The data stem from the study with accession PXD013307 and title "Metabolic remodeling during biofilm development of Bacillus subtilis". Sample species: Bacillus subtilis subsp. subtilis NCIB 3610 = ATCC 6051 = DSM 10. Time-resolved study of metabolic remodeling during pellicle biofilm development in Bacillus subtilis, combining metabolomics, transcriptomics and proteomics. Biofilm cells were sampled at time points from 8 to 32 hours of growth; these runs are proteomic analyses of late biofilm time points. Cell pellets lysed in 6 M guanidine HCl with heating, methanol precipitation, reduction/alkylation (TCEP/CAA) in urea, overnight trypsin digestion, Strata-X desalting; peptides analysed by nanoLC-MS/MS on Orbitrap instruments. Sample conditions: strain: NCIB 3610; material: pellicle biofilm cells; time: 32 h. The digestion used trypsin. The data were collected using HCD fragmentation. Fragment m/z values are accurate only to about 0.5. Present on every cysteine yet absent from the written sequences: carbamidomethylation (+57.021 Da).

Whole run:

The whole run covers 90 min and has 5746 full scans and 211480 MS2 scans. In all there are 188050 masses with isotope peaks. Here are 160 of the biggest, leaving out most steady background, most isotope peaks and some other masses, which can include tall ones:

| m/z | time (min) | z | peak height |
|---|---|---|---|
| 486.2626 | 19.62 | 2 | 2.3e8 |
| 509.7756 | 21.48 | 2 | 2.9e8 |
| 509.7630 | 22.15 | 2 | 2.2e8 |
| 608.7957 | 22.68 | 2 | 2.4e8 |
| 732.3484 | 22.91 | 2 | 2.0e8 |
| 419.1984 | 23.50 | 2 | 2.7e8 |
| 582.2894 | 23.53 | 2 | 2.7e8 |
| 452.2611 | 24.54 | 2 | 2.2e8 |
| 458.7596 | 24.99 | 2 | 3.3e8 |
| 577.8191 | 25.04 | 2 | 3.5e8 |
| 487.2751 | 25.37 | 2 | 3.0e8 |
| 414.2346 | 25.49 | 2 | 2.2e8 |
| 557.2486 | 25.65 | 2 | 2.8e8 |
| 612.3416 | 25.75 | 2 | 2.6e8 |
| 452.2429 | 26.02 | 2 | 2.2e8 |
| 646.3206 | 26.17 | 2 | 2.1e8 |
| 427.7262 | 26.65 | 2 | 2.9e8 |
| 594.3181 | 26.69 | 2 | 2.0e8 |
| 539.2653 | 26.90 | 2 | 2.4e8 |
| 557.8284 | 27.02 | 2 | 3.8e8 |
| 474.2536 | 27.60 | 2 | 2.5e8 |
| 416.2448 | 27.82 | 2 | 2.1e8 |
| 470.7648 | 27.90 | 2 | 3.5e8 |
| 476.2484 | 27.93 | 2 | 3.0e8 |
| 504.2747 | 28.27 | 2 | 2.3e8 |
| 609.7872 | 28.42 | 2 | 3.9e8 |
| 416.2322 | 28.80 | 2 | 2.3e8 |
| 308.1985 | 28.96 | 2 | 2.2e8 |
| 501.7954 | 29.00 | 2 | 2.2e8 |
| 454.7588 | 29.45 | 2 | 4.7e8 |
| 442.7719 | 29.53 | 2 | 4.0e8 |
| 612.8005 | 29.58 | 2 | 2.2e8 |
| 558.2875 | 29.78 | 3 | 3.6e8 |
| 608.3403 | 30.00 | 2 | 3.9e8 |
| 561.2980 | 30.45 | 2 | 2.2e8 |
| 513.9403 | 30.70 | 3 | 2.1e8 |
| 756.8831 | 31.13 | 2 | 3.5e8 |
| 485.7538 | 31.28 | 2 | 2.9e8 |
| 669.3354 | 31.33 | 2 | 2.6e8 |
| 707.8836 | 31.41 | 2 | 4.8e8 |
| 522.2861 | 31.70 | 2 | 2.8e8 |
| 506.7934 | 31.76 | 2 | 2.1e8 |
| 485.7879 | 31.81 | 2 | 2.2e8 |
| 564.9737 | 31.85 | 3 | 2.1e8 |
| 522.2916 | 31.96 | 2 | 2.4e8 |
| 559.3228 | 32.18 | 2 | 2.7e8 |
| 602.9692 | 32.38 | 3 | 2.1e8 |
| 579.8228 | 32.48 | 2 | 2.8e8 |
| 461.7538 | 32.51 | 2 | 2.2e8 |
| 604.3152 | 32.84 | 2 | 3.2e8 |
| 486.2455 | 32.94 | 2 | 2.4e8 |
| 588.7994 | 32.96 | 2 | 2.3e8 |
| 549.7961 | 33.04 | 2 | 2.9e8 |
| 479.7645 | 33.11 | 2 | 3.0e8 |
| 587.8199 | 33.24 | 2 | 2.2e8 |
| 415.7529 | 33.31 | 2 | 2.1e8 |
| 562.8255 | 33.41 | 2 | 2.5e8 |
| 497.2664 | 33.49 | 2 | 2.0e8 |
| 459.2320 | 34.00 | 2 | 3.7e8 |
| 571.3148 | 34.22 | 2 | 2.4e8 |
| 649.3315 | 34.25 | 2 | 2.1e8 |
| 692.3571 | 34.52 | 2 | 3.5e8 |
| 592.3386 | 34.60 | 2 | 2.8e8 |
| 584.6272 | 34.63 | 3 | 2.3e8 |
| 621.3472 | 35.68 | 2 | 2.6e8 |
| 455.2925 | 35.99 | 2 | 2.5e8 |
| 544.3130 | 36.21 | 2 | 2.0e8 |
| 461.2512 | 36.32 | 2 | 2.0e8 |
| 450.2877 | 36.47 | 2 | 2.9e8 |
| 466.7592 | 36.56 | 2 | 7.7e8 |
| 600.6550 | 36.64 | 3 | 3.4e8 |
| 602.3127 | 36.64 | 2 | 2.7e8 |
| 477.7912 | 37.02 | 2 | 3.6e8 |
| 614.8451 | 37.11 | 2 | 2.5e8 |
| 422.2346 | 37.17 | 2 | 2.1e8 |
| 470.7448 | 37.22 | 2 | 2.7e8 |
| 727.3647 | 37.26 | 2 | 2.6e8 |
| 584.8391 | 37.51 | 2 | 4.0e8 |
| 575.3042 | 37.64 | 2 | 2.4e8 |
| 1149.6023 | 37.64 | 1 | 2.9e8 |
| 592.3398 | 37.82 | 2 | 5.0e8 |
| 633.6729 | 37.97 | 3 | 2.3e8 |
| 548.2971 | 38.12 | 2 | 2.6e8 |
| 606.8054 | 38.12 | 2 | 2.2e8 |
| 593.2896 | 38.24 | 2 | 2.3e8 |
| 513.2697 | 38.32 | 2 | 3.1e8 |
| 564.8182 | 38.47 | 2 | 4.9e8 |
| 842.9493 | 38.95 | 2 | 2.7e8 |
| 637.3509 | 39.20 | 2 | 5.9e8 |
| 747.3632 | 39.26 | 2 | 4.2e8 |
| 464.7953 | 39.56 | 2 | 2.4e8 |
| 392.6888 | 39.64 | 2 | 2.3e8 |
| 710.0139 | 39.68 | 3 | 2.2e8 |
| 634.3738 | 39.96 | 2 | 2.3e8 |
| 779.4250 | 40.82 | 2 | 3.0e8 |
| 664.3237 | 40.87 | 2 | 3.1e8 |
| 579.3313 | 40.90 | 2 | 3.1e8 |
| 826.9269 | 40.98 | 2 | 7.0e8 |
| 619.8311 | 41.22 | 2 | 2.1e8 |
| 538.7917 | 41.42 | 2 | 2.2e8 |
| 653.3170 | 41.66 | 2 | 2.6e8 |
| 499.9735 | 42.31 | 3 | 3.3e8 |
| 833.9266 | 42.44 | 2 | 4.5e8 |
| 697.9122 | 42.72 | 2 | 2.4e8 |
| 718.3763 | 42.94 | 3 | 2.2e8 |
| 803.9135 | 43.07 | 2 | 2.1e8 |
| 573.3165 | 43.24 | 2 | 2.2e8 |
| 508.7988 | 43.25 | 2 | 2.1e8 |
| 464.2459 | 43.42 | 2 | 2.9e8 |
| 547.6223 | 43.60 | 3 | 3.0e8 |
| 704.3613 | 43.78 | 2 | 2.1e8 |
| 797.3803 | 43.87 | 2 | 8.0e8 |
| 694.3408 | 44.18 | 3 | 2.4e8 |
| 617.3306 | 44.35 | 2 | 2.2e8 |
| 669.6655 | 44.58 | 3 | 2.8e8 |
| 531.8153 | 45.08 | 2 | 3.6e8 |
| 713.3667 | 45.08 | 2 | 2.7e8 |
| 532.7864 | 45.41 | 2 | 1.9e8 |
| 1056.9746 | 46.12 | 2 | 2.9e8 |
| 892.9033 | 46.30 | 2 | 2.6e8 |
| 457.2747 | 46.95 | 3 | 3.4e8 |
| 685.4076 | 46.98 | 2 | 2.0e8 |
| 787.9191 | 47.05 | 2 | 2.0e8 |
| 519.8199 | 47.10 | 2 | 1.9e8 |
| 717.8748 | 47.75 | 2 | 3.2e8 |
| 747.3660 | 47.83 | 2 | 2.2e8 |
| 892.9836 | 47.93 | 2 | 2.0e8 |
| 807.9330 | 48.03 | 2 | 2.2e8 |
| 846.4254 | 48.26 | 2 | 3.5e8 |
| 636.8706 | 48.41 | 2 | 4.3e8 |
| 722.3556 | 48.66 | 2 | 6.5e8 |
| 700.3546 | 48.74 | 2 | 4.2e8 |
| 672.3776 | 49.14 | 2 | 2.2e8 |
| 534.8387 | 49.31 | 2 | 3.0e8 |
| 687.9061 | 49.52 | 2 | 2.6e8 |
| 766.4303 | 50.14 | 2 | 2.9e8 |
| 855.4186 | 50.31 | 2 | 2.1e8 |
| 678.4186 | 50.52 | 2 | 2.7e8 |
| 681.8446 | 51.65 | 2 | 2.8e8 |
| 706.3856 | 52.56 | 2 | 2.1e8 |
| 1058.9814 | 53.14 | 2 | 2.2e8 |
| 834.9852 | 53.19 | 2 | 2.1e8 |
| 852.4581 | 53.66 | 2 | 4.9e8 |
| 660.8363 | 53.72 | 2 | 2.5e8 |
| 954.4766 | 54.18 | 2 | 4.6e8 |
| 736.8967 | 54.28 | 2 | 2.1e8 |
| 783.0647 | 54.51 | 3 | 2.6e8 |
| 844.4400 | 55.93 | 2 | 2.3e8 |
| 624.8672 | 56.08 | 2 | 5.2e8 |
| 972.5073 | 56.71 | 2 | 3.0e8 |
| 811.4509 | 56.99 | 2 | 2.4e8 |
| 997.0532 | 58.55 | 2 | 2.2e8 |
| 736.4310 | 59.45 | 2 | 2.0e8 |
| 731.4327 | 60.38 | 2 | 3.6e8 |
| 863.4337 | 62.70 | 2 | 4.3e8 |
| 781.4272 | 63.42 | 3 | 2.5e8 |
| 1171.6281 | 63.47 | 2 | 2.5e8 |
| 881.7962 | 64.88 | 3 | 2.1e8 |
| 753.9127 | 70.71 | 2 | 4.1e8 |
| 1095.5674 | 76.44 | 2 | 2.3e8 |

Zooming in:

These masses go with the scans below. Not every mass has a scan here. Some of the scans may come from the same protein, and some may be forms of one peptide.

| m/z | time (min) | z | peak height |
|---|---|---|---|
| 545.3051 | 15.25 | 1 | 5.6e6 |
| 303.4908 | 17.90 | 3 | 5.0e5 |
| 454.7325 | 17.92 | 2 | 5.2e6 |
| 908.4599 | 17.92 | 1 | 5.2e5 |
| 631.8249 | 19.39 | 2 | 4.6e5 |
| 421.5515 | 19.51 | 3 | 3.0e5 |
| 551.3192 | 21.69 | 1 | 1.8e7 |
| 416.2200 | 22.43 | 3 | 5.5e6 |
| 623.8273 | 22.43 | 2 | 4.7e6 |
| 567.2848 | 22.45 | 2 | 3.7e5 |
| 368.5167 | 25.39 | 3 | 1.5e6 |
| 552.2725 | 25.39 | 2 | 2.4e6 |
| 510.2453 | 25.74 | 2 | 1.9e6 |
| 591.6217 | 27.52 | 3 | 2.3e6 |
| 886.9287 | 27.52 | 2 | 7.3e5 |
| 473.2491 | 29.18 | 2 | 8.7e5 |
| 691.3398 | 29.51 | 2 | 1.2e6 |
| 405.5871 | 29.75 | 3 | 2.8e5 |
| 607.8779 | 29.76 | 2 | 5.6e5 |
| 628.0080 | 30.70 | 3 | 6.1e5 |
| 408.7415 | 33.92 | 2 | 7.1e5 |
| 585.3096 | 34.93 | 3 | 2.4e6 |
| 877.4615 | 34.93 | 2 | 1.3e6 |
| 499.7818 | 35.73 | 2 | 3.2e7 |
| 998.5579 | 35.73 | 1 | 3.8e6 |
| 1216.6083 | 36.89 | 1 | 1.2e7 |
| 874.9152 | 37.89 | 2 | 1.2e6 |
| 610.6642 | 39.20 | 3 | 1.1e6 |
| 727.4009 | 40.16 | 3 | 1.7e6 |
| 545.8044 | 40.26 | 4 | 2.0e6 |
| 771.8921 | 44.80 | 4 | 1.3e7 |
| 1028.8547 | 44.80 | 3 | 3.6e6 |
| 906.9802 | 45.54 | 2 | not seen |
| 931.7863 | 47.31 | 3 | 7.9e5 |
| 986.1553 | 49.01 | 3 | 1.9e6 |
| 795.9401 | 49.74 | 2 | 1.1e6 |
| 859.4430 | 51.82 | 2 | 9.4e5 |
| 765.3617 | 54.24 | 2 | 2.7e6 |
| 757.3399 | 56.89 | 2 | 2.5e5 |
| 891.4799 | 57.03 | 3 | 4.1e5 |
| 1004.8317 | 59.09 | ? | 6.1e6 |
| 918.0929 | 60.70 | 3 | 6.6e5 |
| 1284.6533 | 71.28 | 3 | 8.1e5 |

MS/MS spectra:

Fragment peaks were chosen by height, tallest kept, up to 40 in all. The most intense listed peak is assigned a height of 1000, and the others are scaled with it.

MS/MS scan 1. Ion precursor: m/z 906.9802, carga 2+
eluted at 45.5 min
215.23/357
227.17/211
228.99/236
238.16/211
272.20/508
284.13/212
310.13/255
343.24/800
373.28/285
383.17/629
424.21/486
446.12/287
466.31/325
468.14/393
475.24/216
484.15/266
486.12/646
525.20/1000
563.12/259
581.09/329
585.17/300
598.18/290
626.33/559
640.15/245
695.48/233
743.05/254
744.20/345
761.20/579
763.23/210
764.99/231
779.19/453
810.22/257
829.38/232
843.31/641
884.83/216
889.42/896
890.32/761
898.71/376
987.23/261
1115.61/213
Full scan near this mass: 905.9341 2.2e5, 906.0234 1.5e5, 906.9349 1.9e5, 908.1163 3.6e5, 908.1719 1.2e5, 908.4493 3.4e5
Annotated peaks: 843.31: y7+, 987.23: y9+, 1115.61: y10+, 284.13: b3+, 486.12: b5+, 585.17: b6+, 228.99: y2-NH3+, 475.24: y4-NH3+, 468.14: b5-H2O+, 898.71: precursor-NH3++
Proposed sequence: (pyro)-QTASDVIQSGHTIVFVK
Match probability: 0.90
From: Zinc-transporting ATPase (zosA, O31688)

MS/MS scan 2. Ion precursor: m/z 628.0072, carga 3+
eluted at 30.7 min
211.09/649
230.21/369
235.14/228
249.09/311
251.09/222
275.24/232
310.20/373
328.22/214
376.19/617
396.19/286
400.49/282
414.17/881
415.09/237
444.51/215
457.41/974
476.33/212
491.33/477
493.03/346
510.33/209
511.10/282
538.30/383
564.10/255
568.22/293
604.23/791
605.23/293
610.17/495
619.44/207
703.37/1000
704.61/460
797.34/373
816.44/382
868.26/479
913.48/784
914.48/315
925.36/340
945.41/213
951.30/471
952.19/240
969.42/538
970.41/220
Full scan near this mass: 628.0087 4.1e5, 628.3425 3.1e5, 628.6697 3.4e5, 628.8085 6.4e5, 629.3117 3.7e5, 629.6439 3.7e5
Annotated peaks: 275.24: y2+, 376.19: y3+, 491.33: y4+, 604.23: y5+, 703.37: y6+, 816.44: y7+, 913.48: y8+, 457.41: y8++, 414.17: b3+, 511.10: b4+, 969.42: b9+, 396.19: b3-H2O+, 476.33: b9-H2O++, 249.09: a2+, 868.26: b8+ or b16++, 415.09: b3+ 13C, 605.23: y5+ 13C, 914.48: y8+ 13C, 970.41: b9+ 13C
Proposed sequence: YLHPENGGTPLVIDTKK
Match probability: 0.99
From: Uncharacterized protein YfmQ (yfmQ, O06475)

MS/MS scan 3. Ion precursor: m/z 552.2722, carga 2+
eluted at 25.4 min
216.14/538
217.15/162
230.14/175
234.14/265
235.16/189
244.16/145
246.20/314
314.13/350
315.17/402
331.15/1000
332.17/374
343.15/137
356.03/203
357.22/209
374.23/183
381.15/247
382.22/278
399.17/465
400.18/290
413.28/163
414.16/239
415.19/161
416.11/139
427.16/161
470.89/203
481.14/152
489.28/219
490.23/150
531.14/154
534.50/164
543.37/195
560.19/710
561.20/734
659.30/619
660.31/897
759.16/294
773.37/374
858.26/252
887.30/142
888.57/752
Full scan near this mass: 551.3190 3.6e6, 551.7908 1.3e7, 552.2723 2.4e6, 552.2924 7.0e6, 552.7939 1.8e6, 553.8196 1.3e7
Annotated peaks: 246.20: y2+, 413.28: y7++, 470.89: y8++, 531.14: b4+, 759.16: b6+, 858.26: b7+, 543.37: precursor-H2O++
Proposed sequence: YDDHIDVVK
Match probability: 0.90
From: Uncharacterized protein YfmQ (yfmQ, O06475)

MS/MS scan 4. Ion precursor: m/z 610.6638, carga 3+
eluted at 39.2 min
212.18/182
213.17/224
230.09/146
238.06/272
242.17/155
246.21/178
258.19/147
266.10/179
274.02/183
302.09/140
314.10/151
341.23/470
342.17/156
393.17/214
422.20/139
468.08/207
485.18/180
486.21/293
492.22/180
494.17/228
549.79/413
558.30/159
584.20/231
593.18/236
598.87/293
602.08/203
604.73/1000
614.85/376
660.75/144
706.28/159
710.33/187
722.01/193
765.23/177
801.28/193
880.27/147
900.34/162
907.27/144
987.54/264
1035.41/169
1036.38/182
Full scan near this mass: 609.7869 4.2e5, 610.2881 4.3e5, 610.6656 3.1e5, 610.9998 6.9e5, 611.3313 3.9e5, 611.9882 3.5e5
Annotated peaks: 246.21: y2+, 393.17: y3+, 492.22: y4+, 706.28: y6+, 900.34: y8+, 558.30: y10++, 614.85: y11++, 722.01: y13++, 765.23: y14++, 801.28: y15++, 230.09: b2+, 602.08: b6+, 584.20: b6-H2O+, 660.75: b13-H2O++, 710.33: b14-H2O++, 422.20: b8++ or y7++, 494.17: b10++ or y9++, 549.79: y10-NH3++ or y10-H2O++, 987.54: y9+ or b10+, 604.73: precursor-H2O+++
Proposed sequence: QTASDVIQSGHTIVFVK
Match probability: 0.99
From: Zinc-transporting ATPase (zosA, O31688)

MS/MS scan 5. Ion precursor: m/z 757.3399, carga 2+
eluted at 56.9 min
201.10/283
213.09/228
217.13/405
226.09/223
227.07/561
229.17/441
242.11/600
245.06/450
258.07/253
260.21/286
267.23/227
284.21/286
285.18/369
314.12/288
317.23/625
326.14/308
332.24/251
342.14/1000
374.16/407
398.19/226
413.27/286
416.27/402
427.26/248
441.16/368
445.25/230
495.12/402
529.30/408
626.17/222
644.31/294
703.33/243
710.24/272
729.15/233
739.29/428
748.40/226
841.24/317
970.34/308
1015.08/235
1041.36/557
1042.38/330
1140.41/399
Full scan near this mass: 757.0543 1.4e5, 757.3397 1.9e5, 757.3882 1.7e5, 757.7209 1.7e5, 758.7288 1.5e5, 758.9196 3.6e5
Annotated peaks: 710.24: y5+, 841.24: y6+, 970.34: y7+, 1041.36: y8+, 1140.41: y9+, 245.06: b2+, 374.16: b3+, 626.17: y10-H2O++, 227.07: b2-H2O+, 217.13: a2+, 445.25: a4+, 748.40: precursor-H2O++, 1042.38: y8+ 13C
Proposed sequence: FPEVAEMMCMIR
Match probability: 0.95
From: DNA-binding transcriptional repressor ScoC (hpr, P11065)

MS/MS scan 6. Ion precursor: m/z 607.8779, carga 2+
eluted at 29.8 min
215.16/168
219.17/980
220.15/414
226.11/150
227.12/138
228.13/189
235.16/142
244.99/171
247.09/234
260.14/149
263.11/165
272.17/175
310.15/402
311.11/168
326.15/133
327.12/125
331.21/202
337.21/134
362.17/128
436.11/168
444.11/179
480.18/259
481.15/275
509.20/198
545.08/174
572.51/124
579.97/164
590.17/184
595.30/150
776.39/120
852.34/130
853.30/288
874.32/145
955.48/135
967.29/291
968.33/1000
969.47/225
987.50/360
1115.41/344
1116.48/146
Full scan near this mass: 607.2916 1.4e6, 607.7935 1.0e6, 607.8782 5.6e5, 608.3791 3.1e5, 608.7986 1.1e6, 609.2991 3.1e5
Annotated peaks: 260.14: y2+, 331.21: y3+, 444.11: y4+, 572.51: y5+, 436.11: y8++, 955.48: b9+
Proposed sequence: KSEGLKQLALK
Match probability: 0.90
From: Mycosubtilin synthase subunit B (mycB, Q9R9J0)

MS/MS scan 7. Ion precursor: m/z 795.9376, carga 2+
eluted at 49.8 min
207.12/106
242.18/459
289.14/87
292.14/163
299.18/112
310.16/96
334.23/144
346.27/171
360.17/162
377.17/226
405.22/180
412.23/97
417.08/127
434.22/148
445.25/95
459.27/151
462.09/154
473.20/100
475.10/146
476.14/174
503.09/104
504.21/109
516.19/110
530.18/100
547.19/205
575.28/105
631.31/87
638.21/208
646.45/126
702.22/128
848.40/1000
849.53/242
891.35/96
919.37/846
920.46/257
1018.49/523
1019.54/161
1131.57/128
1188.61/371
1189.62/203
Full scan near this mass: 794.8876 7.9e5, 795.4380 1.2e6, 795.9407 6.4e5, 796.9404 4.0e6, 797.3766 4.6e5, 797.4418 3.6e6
Annotated peaks: no ion series assigned
Proposed sequence: not identified

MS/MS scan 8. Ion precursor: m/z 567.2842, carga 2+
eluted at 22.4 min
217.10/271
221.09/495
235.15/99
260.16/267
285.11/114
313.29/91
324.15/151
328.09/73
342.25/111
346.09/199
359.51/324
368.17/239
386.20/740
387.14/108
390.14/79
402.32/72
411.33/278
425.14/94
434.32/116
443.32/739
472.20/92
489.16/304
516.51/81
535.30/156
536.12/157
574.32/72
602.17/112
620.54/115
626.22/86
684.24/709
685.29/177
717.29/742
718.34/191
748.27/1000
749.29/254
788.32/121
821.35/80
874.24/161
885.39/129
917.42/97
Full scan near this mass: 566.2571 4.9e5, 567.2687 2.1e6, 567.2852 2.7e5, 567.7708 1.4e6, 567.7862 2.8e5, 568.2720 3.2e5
Annotated peaks: 390.14: y3+, 489.16: y4+, 717.29: y6+, 359.51: y6++, 788.32: y7+, 917.42: y8+, 217.10: b2+, 346.09: b3+, 285.11: y2-H2O+, 472.20: y4-NH3+, 328.09: b3-H2O+, 718.34: y6+ 13C
Proposed sequence: TDEAPMVSKR
Match probability: 0.99
From: DEAD-box ATP-dependent RNA helicase CshA (cshA, P96614)

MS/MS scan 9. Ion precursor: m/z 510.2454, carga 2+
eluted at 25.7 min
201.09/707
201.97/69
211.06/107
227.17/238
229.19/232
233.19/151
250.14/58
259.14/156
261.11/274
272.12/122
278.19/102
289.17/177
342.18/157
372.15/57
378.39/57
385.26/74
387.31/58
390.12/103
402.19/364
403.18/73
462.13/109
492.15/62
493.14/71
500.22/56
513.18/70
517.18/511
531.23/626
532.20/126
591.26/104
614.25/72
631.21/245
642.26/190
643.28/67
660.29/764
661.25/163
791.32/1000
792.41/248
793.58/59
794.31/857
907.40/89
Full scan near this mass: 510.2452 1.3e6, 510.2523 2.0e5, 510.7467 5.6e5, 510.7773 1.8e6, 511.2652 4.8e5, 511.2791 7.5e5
Annotated peaks: 289.17: y2+, 402.19: y3+, 531.23: y4+, 660.29: y5+, 791.32: y6+, 229.19: b2+, 272.12: y2-NH3+, 385.26: y3-NH3+, 513.18: y4-H2O+, 642.26: y5-H2O+, 387.31: y6-H2O++, 211.06: b2-H2O+, 342.18: b3-H2O+, 201.09: a2+, 403.18: y3+ 13C, 532.20: y4+ 13C, 661.25: y5+ 13C, 792.41: y6+ 13C
Proposed sequence: EVMEELNR
Match probability: 0.99
From: Zinc-transporting ATPase (zosA, O31688)

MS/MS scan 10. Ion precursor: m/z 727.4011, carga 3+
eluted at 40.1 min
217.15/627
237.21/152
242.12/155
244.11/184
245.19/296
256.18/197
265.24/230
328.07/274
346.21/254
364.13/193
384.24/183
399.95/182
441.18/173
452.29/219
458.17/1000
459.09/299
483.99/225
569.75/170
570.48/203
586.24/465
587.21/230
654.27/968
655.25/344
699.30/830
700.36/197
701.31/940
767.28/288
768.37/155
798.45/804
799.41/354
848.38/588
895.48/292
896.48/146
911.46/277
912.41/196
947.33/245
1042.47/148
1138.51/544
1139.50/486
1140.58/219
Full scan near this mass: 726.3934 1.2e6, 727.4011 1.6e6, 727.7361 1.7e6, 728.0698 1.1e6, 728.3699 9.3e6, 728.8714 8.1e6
Annotated peaks: 458.17: y4+, 586.24: y5+, 699.30: y6+, 798.45: y7+, 911.46: y8+, 1042.47: y9+, 256.18: b2+, 452.29: b4+, 654.27: b6+, 328.07: b6++, 767.28: b7+, 384.24: b7++, 895.48: b8+, 483.99: b9++, 1138.51: b11+, 569.75: b11++, 441.18: y4-NH3+, 459.09: y4+ 13C, 587.21: y5+ 13C, 655.25: b6+ 13C, 700.36: y6+ 13C, 768.37: b7+ 13C, 799.41: y7+ 13C, 896.48: b8+ 13C, 912.41: y8+ 13C, 1139.50: b11+ 13C
Proposed sequence: RVPVSDLQAGDMIVIKPGER
Match probability: 0.99
From: Zinc-transporting ATPase (zosA, O31688)

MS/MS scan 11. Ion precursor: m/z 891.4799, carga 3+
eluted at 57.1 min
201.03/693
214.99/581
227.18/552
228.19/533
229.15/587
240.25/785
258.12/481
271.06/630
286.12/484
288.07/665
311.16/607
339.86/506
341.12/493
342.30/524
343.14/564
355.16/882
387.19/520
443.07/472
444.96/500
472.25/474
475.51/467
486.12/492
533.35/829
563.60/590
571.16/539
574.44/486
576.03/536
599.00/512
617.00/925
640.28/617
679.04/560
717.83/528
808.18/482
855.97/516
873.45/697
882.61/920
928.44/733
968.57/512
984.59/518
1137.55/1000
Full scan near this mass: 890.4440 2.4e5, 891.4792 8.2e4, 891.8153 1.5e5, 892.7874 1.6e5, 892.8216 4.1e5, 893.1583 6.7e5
Annotated peaks: no ion series assigned
Proposed sequence: no peptide assigned

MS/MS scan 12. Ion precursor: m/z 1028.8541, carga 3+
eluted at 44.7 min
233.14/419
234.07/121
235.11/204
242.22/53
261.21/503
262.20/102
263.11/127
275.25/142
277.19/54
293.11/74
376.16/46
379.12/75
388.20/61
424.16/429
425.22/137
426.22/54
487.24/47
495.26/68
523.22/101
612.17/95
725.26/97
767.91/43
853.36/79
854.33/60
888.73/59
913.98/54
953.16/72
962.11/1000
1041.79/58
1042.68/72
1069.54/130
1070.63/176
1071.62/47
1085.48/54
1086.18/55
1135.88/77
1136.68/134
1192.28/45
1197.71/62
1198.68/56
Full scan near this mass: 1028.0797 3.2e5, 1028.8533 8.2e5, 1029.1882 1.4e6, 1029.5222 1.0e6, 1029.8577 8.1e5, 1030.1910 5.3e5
Annotated peaks: 275.25: y2+, 388.20: y3+, 487.24: y4+, 1069.54: y9+, 1197.71: y10+, 1085.48: y18++, 261.21: b2+, 424.16: b3+, 523.22: b4+, 233.14: a2+, 495.26: a4+, 425.22: b3+ 13C, 1198.68: y10+ 13C
Proposed sequence: FIYVYETSCPPCQEIKPELNEVIKK
Match probability: 0.90
From: SPbeta prophage-derived disulfide bond formation protein A (bdbA, P68569)

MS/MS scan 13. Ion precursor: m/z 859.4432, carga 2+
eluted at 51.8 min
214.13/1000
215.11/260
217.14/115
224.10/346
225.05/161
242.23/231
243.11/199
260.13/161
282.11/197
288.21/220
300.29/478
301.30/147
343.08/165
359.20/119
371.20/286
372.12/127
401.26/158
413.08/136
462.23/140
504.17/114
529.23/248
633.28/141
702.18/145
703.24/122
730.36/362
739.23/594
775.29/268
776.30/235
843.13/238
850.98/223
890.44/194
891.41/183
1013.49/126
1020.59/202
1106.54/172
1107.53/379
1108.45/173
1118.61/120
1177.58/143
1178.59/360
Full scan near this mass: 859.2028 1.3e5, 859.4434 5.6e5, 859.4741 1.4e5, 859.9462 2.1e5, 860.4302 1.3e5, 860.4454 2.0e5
Annotated peaks: 288.21: y2+, 401.26: y3+, 529.23: y4+, 775.29: y6+, 890.44: y7+, 1106.54: y9+, 1177.58: y10+, 739.23: y13++, 242.23: b2+, 224.10: b2-H2O+, 214.13: a2+
Proposed sequence: QLPSDASEDFVQILR
Match probability: 0.99
From: PTS system fructose-specific EIIB component (levE, P26380)

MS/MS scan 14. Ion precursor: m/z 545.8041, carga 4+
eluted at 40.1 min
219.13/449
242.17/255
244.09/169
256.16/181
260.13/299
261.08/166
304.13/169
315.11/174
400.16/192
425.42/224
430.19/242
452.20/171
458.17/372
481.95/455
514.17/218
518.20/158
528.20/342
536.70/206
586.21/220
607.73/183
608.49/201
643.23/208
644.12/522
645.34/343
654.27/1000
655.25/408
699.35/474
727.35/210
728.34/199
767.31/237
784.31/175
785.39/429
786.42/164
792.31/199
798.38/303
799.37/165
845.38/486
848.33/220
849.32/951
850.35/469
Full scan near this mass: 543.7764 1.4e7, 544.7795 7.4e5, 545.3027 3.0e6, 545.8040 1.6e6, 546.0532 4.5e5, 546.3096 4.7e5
The same neutral mass as scan 10, in a different charge state and at about the same time. Shared peaks include that scan's b2+, b4+, b6+, b7+, y4+, y5+, y6+ and y7+.
Annotated peaks: 304.13: y2+, 458.17: y4+, 586.21: y5+, 699.35: y6+, 798.38: y7+, 607.73: y11++, 643.23: y12++, 256.16: b2+, 452.20: b4+, 654.27: b6+, 767.31: b7+, 655.25: b6+ 13C, 799.37: y7+ 13C
Proposed sequence: RVPVSDLQAGDMIVIKPGER
Match probability: 0.99
From: Zinc-transporting ATPase (zosA, O31688)

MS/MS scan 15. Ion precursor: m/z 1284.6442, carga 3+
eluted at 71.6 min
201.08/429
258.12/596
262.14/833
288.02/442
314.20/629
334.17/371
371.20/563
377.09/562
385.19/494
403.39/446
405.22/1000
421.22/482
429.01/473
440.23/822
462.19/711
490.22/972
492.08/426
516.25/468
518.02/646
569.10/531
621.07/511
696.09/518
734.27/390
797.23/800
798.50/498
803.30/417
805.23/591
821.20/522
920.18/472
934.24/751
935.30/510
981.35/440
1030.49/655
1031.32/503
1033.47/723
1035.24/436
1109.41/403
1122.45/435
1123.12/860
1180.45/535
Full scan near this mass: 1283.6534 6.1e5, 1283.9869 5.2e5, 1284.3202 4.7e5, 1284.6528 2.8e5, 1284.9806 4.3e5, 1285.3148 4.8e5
Annotated peaks: 262.14: y2+, 462.19: y4+, 696.09: y6+, 797.23: y7+, 981.35: y9+, 1109.41: y10+, 1180.45: y11+, 1030.49: y19++, 1122.45: y21++, 803.30: y22+++, 314.20: b3+, 371.20: b4+, 518.02: b5+, 734.27: b7+, 805.23: b8+, 934.24: b9+, 1033.47: b10+, 935.30: b9+ 13C
Proposed sequence: IAEGFSEAEVLEAVYAIETQSSHPLAQAITAYAESR
Match probability: 0.90
From: Zinc-transporting ATPase (zosA, O31688)

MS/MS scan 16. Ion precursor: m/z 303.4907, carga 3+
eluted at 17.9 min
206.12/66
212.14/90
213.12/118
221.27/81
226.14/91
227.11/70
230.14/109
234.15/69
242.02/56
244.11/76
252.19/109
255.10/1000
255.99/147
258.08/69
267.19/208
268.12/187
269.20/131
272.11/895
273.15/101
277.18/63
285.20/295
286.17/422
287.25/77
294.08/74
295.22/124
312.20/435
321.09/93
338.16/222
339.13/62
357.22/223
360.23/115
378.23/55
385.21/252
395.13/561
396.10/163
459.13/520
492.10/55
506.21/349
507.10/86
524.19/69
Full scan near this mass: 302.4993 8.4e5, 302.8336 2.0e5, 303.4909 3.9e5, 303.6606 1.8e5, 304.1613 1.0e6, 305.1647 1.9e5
Annotated peaks: 338.16: y2+, 395.13: y3+, 524.19: y4+, 272.11: b2+, 385.21: b3+, 286.17: b5++, 321.09: y2-NH3+, 378.23: y3-NH3+, 255.10: b2-NH3+, 244.11: a2+, 357.22: a3+, 396.10: y3+ 13C
Proposed sequence: DRLEGYR
Match probability: 0.90
From: SPbeta prophage-derived disulfide bond formation protein A (bdbA, P68569)

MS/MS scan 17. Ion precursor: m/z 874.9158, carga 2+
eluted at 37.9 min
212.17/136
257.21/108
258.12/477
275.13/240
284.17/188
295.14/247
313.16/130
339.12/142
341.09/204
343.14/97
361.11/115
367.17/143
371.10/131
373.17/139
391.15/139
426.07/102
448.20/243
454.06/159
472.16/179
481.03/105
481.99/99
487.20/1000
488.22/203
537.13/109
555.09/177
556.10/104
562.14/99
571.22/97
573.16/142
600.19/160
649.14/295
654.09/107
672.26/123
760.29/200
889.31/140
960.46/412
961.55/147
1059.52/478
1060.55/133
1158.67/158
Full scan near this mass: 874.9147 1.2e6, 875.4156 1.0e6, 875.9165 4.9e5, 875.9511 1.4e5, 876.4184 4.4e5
Annotated peaks: 275.13: y2+, 487.20: y4+, 600.19: y5+, 760.29: y6+, 889.31: y7+, 960.46: y8+, 481.03: y8++, 1059.52: y9+, 1158.67: y10+, 258.12: b3+, 257.21: y2-H2O+, 373.17: y3-NH3+, 371.10: b4-H2O+, 472.16: b5-H2O+, 573.16: b6-H2O+, 672.26: b7-H2O+, 361.11: a4+, 488.22: y4+ 13C, 961.55: y8+ 13C, 1060.55: y9+ 13C
Proposed sequence: EAGMTTVVAECLPDQK
Match probability: 0.99
From: Zinc-transporting ATPase (zosA, O31688)

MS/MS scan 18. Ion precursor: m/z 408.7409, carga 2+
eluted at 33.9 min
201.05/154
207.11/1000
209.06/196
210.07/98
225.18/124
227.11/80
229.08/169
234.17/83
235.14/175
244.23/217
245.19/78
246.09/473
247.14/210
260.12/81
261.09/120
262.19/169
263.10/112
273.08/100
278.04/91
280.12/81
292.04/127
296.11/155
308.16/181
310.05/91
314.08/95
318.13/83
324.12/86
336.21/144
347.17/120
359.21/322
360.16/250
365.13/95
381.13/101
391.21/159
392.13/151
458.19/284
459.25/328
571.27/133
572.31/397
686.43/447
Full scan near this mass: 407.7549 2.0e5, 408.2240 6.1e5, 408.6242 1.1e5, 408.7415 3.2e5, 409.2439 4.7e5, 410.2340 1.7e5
Annotated peaks: 246.09: y2+, 359.21: y3+, 229.08: b2-NH3+ or y2-NH3+, 458.19: b4+ or y4+, 571.27: b5+ or y5+
Proposed sequence: MNIVLAR
Match probability: 0.90
From: PTS system fructose-specific EIIB component (levE, P26380)

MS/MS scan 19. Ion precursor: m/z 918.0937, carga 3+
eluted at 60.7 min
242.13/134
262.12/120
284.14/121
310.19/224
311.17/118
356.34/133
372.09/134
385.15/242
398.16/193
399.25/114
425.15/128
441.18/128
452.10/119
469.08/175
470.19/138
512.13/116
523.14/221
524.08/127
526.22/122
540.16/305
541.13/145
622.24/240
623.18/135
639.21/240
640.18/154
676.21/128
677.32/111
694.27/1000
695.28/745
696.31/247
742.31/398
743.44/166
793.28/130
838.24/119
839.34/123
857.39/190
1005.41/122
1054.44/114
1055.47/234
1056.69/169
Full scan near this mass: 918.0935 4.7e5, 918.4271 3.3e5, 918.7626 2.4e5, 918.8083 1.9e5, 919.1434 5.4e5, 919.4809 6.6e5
Annotated peaks: no ion series assigned
Proposed sequence: unidentified

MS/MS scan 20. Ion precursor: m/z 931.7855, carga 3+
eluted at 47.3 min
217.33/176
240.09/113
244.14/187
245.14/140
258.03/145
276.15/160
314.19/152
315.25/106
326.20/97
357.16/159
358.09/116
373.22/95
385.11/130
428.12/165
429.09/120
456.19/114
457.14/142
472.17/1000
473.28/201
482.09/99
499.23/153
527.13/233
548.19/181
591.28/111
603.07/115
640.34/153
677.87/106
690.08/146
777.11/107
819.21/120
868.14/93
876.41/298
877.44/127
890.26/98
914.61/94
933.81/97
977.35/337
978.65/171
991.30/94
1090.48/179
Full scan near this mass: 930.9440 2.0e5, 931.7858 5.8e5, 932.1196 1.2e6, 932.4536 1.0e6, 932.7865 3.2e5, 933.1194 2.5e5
Annotated peaks: 276.15: y2+, 472.17: y4+, 603.07: y5+, 690.08: y6+, 819.21: y7+, 876.41: y8+, 977.35: y9+, 1090.48: y10+, 527.13: b6+, 640.34: b7+, 258.03: y2-H2O+, 499.23: a6+, 357.16: b4+ or y3-H2O+, 473.28: y4+ 13C, 877.44: y8+ 13C
Proposed sequence: VAADGIIESGSTSLDESALTGESMPVEK
Match probability: 0.90
From: Zinc-transporting ATPase (zosA, O31688)

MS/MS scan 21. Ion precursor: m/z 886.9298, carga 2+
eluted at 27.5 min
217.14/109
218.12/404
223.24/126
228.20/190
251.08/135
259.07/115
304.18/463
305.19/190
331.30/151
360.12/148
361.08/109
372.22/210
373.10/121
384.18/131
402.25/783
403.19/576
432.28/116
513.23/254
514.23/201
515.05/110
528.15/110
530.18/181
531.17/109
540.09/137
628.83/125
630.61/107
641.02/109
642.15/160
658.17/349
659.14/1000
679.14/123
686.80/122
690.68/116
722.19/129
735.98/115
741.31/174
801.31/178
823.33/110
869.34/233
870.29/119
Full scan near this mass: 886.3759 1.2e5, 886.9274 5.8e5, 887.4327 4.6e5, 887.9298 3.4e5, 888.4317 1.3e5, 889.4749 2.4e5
Annotated peaks: 218.12: y2+, 331.30: y3+, 402.25: y4+, 530.18: y5+, 304.18: b3+, 384.18: y4-H2O+, 513.23: y5-NH3+
Proposed sequence: TAMLTGDHEDTAQAIAK
Match probability: 0.99
From: Zinc-transporting ATPase (zosA, O31688)

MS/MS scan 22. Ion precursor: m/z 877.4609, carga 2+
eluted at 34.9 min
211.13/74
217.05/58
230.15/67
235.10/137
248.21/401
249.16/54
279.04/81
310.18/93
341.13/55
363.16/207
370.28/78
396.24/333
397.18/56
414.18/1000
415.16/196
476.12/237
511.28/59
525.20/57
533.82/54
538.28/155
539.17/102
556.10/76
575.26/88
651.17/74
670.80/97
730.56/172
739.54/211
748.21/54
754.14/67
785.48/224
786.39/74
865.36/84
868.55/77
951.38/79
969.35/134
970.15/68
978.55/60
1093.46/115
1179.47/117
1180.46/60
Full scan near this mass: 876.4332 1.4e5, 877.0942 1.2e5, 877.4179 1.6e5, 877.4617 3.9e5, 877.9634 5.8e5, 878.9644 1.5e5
Against scan 2, the neutral mass is about 128.09 Da lighter. Recurring here: that scan's b3+, b4+ and b9+. Moved by the same mass: that scan's y3+ to 248.21 (y2+ here), y4+ to 363.16 (y3+ here), y5+ to 476.12 (y4+ here), y6+ to 575.26 (y5+ here), y8+ to 785.48 (y7+ here).
Annotated peaks: 248.21: y2+, 363.16: y3+, 476.12: y4+, 575.26: y5+, 785.48: y7+, 670.80: y13++, 739.54: y14++, 414.18: b3+, 511.28: b4+, 969.35: b9+, 533.82: b10++, 1179.47: b11+, 230.15: y2-H2O+, 730.56: y14-H2O++, 396.24: b3-H2O+, 951.38: b9-H2O+, 397.18: b3-H2O+ 13C, 415.16: b3+ 13C, 786.39: y7+ 13C, 970.15: b9+ 13C, 1180.46: b11+ 13C
Proposed sequence: YLHPENGGTPLVIDTK
Match probability: 0.99
From: Uncharacterized protein YfmQ (yfmQ, O06475)

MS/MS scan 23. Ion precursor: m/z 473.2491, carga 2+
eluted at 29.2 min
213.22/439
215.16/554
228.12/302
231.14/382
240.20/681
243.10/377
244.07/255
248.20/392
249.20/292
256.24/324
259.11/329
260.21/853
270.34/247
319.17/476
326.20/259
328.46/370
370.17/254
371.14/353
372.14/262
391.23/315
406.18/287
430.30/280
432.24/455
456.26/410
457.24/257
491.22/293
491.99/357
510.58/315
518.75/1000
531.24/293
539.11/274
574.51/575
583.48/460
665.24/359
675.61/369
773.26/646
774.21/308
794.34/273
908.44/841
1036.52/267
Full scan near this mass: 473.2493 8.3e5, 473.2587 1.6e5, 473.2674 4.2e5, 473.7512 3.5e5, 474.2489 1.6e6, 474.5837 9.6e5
Annotated peaks: no ion series assigned
Proposed sequence: not identified

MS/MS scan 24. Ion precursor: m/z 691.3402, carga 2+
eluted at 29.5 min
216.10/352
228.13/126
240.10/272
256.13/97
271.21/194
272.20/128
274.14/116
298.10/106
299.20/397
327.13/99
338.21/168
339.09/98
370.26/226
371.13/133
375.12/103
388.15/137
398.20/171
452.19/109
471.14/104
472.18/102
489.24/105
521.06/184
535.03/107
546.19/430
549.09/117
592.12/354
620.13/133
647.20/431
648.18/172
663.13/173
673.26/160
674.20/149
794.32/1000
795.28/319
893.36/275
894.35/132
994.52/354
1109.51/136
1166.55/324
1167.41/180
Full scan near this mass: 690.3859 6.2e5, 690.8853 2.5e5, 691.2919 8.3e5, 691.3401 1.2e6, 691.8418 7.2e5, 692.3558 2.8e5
Annotated peaks: 546.19: y5+, 647.20: y6+, 794.32: y7+, 398.20: y7++, 994.52: y9+, 1109.51: y10+, 1166.55: y11+, 216.10: b2+, 271.21: y2-H2O+, 256.13: b3-NH3+, 471.14: b5-H2O+, 388.15: b4+ or y3+, 489.24: y4+ or b5+, 893.36: b9+ or y8+, 648.18: y6+ 13C, 795.28: y7+ 13C, 1167.41: y11+ 13C
Proposed sequence: NTGDTVFTGTVNR
Match probability: 0.99
From: Zinc-transporting ATPase (zosA, O31688)

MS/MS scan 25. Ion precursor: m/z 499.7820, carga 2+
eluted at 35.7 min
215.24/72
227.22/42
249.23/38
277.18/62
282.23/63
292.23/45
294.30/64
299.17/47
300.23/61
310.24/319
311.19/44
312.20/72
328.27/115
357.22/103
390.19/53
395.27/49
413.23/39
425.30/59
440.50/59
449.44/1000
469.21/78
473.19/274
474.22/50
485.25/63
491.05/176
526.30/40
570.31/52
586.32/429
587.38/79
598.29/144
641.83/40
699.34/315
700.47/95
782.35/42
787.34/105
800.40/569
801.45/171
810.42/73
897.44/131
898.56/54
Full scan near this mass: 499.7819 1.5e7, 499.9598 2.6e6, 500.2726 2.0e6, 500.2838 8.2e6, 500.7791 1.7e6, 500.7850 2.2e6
Annotated peaks: 310.24: y2+, 473.19: y3+, 586.32: y4+, 699.34: y5+, 800.40: y6+, 897.44: y7+, 449.44: y7++, 300.23: b3+, 413.23: b4+, 526.30: b5+, 782.35: y6-H2O+, 282.23: b3-H2O+, 395.27: b4-H2O+, 491.05: precursor-H2O++, 474.22: y3+ 13C, 587.38: y4+ 13C, 700.47: y5+ 13C, 801.45: y6+ 13C, 898.56: y7+ 13C
Proposed sequence: TPTILYYK
Match probability: 0.99
From: SPbeta prophage-derived disulfide bond formation protein A (bdbA, P68569)

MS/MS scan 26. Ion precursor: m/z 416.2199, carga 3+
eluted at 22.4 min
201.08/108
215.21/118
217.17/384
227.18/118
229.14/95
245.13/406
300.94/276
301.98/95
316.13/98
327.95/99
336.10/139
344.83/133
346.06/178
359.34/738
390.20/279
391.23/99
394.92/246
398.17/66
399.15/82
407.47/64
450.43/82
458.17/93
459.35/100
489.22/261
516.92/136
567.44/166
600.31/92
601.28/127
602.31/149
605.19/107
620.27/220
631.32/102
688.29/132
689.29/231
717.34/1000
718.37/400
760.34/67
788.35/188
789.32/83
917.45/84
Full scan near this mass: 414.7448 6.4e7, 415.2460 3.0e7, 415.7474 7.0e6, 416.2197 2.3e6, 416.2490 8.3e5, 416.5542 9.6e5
Against scan 8, this peptide measures about 113.08 Da heavier. The two peak together, so the shorter may have broken off the longer in the ion source. The peaks in common include that scan's y3+, y4+, y6+, y6++, y7+ and y8+.
Annotated peaks: 390.20: y3+, 489.22: y4+, 245.13: y4++, 620.27: y5+, 717.34: y6+, 359.34: y6++, 788.35: y7+, 394.92: y7++, 917.45: y8+, 459.35: y8++, 516.92: y9++, 567.44: y10++, 215.21: b2+, 602.31: y5-H2O+, 391.23: y3+ 13C, 718.37: y6+ 13C, 789.32: y7+ 13C
Proposed sequence: LTDEAPMVSKR
Match probability: 0.99
From: DEAD-box ATP-dependent RNA helicase CshA (cshA, P96614)

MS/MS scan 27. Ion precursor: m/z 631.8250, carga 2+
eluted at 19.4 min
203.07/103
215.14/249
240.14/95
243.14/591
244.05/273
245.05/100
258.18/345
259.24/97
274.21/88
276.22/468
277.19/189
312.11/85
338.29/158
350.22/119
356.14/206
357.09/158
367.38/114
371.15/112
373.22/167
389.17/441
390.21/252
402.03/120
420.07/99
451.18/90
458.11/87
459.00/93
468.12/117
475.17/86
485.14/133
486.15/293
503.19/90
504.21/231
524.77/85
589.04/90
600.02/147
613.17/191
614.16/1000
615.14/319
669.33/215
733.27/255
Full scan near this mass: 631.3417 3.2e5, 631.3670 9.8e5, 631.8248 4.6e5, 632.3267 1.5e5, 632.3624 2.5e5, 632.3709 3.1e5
Relative to scan 26, this peptide measures about 16.00 Da heavier. Shared peaks include scan 26's b2+. Shifted by that mass, divided by the ion's charge: scan 26's y6+ to 733.27, y6++ to 367.38, y9++ to 524.77.
Annotated peaks: 733.27: y6+, 367.38: y6++, 524.77: y9++, 215.14: b2+, 459.00: b4+, 373.22: y3-NH3+, 312.11: b3-H2O+
Proposed sequence: LTDEAPM(ox)VSKR
Match probability: 0.90
From: DEAD-box ATP-dependent RNA helicase CshA (cshA, P96614)

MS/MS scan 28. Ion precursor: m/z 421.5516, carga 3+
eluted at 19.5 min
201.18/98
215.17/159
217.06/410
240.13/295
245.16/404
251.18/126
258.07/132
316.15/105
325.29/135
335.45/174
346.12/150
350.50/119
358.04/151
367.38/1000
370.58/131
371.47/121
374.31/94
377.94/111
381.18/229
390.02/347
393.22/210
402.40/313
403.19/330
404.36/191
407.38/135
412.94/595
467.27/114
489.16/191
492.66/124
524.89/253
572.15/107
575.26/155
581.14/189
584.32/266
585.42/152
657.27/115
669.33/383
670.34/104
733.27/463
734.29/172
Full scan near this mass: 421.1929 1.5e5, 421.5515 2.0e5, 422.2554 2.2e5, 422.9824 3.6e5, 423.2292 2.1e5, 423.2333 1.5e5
The same neutral mass as scan 27, in a different charge state and at about the same time. Shared peaks include that scan's b2+, y6+, y6++ and y9++.
Annotated peaks: 390.02: y3+, 489.16: y4+, 733.27: y6+, 367.38: y6++, 403.19: y7++, 467.27: y8++, 524.89: y9++, 575.26: y10++, 215.17: b2+, 245.16: y6+++ or y4++, 734.29: y6+ 13C
Proposed sequence: LTDEAPM(ox)VSKR
Match probability: 0.99
From: DEAD-box ATP-dependent RNA helicase CshA (cshA, P96614)

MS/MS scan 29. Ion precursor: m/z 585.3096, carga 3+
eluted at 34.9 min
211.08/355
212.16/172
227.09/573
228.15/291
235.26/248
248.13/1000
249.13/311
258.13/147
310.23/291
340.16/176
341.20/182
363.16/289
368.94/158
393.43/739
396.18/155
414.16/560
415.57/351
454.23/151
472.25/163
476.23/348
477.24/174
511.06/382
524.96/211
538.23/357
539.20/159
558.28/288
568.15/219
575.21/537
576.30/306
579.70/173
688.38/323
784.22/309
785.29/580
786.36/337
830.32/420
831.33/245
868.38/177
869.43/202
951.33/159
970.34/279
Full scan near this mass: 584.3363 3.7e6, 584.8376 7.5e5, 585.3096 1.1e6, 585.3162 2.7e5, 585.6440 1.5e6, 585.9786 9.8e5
Same neutral mass as scan 22, at another charge and at about the same time. Recurring here: scan 22's b3+, y2+, y3+, y4+, y5+ and y7+.
Annotated peaks: 248.13: y2+, 363.16: y3+, 476.23: y4+, 575.21: y5+, 688.38: y6+, 785.29: y7+, 393.43: y7++, 472.25: y9++, 414.16: b3+, 868.38: b8+, 869.43: y8-NH3+, 396.18: b3-H2O+, 558.28: y5-NH3+ or y11++, 786.36: y7+ 13C
Proposed sequence: YLHPENGGTPLVIDTK
Match probability: 0.99
From: Uncharacterized protein YfmQ (yfmQ, O06475)

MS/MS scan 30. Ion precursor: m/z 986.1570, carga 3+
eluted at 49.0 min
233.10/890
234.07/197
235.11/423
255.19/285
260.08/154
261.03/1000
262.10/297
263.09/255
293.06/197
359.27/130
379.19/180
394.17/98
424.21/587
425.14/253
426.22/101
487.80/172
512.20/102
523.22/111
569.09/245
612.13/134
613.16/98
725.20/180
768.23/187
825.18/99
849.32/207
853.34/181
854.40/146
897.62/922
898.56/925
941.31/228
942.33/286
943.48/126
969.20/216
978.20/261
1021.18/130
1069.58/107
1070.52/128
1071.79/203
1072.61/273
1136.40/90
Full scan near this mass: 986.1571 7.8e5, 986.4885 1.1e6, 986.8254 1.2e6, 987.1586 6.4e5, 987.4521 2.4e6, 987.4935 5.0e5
Relative to scan 12, this peptide measures about 128.09 Da lighter. Shared peaks include that scan's b2+, b3+ and b4+. Shifted by that mass, divided by the ion's charge: scan 12's y3+ to 260.08 (y2+ here), y4+ to 359.27 (y3+ here), y9+ to 941.31 (y8+ here), y10+ to 1069.58 (y9+ here), y18++ to 1021.18 (y17++ here).
Annotated peaks: 260.08: y2+, 359.27: y3+, 941.31: y8+, 1069.58: y9+, 849.32: y14++, 897.62: y15++, 1021.18: y17++, 1071.79: y18++, 1136.40: y19++, 261.03: b2+, 424.21: b3+, 523.22: b4+, 233.10: a2+
Proposed sequence: FIYVYETSCPPCQEIKPELNEVIK
Match probability: 0.99
From: SPbeta prophage-derived disulfide bond formation protein A (bdbA, P68569)

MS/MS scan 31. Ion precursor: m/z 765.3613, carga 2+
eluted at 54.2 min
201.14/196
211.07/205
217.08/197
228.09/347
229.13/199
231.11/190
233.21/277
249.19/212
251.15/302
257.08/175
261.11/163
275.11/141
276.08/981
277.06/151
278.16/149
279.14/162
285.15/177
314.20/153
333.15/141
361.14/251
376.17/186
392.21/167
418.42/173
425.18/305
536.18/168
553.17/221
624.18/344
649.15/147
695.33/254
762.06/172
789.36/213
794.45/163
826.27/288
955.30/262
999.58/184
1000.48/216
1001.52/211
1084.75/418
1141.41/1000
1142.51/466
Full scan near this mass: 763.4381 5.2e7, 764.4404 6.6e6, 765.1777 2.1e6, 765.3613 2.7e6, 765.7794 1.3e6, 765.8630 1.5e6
Annotated peaks: 425.18: y3+, 553.17: y4+, 624.18: y5+, 695.33: y6+, 826.27: y7+, 955.30: y8+, 1141.41: y10+, 276.08: b3+, 261.11: y2-NH3+, 536.18: y4-NH3+, 361.14: a4+, 1142.51: y10+ 13C
Proposed sequence: AGFIGEEMAAQFMK
Match probability: 0.99
From: Zinc-transporting ATPase (zosA, O31688)

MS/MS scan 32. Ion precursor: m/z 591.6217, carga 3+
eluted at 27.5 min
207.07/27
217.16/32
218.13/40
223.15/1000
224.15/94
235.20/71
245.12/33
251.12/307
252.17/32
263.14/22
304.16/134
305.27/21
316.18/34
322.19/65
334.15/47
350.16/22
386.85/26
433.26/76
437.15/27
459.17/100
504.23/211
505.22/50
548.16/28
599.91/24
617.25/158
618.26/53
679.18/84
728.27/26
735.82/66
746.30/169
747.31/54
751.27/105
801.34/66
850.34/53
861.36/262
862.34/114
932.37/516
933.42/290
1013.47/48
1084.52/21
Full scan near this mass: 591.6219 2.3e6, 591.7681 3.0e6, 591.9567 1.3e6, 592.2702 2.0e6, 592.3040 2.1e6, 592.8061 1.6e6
Annotated peaks: 218.13: y2+, 599.91: y11++, 679.18: y13++, 304.16: b3+
Proposed sequence: TAMLTGDHEDTAQAIAK
Match probability: 0.90
From: Zinc-transporting ATPase (zosA, O31688)

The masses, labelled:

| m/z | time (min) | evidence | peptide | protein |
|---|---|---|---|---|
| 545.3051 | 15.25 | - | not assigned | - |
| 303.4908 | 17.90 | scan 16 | DRLEGYR | bdbA |
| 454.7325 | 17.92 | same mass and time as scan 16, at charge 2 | DRLEGYR | bdbA |
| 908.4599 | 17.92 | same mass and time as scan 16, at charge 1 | DRLEGYR | bdbA |
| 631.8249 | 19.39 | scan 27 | LTDEAPM(ox)VSKR | cshA |
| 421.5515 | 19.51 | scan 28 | LTDEAPM(ox)VSKR | cshA |
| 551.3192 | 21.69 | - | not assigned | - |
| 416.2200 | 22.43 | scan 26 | LTDEAPMVSKR | cshA |
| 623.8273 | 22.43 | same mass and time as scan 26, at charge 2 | LTDEAPMVSKR | cshA |
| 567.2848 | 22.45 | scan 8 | TDEAPMVSKR | cshA |
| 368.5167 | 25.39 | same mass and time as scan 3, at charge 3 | YDDHIDVVK | yfmQ |
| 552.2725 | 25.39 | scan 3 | YDDHIDVVK | yfmQ |
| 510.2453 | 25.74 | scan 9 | EVMEELNR | zosA |
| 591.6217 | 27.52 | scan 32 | TAMLTGDHEDTAQAIAK | zosA |
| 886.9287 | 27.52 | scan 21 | TAMLTGDHEDTAQAIAK | zosA |
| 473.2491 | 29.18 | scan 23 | not assigned | - |
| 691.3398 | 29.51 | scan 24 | NTGDTVFTGTVNR | zosA |
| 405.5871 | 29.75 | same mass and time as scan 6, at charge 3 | KSEGLKQLALK | mycB |
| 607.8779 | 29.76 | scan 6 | KSEGLKQLALK | mycB |
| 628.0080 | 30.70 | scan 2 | YLHPENGGTPLVIDTKK | yfmQ |
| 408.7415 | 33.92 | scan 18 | MNIVLAR | levE |
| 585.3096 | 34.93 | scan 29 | YLHPENGGTPLVIDTK | yfmQ |
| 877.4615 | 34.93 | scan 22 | YLHPENGGTPLVIDTK | yfmQ |
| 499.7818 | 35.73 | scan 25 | TPTILYYK | bdbA |
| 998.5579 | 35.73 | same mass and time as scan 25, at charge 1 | TPTILYYK | bdbA |
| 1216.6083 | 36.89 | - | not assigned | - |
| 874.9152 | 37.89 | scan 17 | EAGMTTVVAECLPDQK | zosA |
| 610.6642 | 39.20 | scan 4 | QTASDVIQSGHTIVFVK | zosA |
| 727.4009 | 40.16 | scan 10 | RVPVSDLQAGDMIVIKPGER | zosA |
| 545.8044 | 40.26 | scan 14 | RVPVSDLQAGDMIVIKPGER | zosA |
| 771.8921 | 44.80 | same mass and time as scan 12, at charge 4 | FIYVYETSCPPCQEIKPELNEVIKK | bdbA |
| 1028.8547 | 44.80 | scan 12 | FIYVYETSCPPCQEIKPELNEVIKK | bdbA |
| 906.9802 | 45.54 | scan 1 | (pyro)-QTASDVIQSGHTIVFVK | zosA |
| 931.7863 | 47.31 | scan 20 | VAADGIIESGSTSLDESALTGESMPVEK | zosA |
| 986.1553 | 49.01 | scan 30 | FIYVYETSCPPCQEIKPELNEVIK | bdbA |
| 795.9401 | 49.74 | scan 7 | not assigned | - |
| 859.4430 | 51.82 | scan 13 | QLPSDASEDFVQILR | levE |
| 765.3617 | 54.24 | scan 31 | AGFIGEEMAAQFMK | zosA |
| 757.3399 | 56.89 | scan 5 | FPEVAEMMCMIR | hpr |
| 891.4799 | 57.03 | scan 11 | not assigned | - |
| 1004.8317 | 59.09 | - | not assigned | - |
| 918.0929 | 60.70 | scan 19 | not assigned | - |
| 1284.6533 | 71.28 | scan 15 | IAEGFSEAEVLEAVYAIETQSSHPLAQAITAYAESR | zosA |

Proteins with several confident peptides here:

- Scans 1, 4, 9, 10, 14, 15, 17, 20, 21, 24, 31 and 32: 9 peptides of Zinc-transporting ATPase (zosA, O31688). These scans cover residues 150-210, 354-389, 421-451, 472-479 and 484-516 of its 637 residues.
- Scans 2, 3, 22 and 29: 3 peptides of Uncharacterized protein YfmQ (yfmQ, O06475). These scans cover residues 84-100 and 112-120 of its 148 residues.
- Scans 8, 26, 27 and 28: 2 peptides of DEAD-box ATP-dependent RNA helicase CshA (cshA, P96614). These scans cover residues 434-444 of its 494 residues.
- Scans 12, 16, 25 and 30: 4 peptides of SPbeta prophage-derived disulfide bond formation protein A (bdbA, P68569). These scans cover residues 50-74, 103-110 and 116-122 of its 137 residues.
- Scans 13 and 18: 2 peptides of PTS system fructose-specific EIIB component (levE, P26380). These scans cover residues 2-8 and 145-159 of its 163 residues.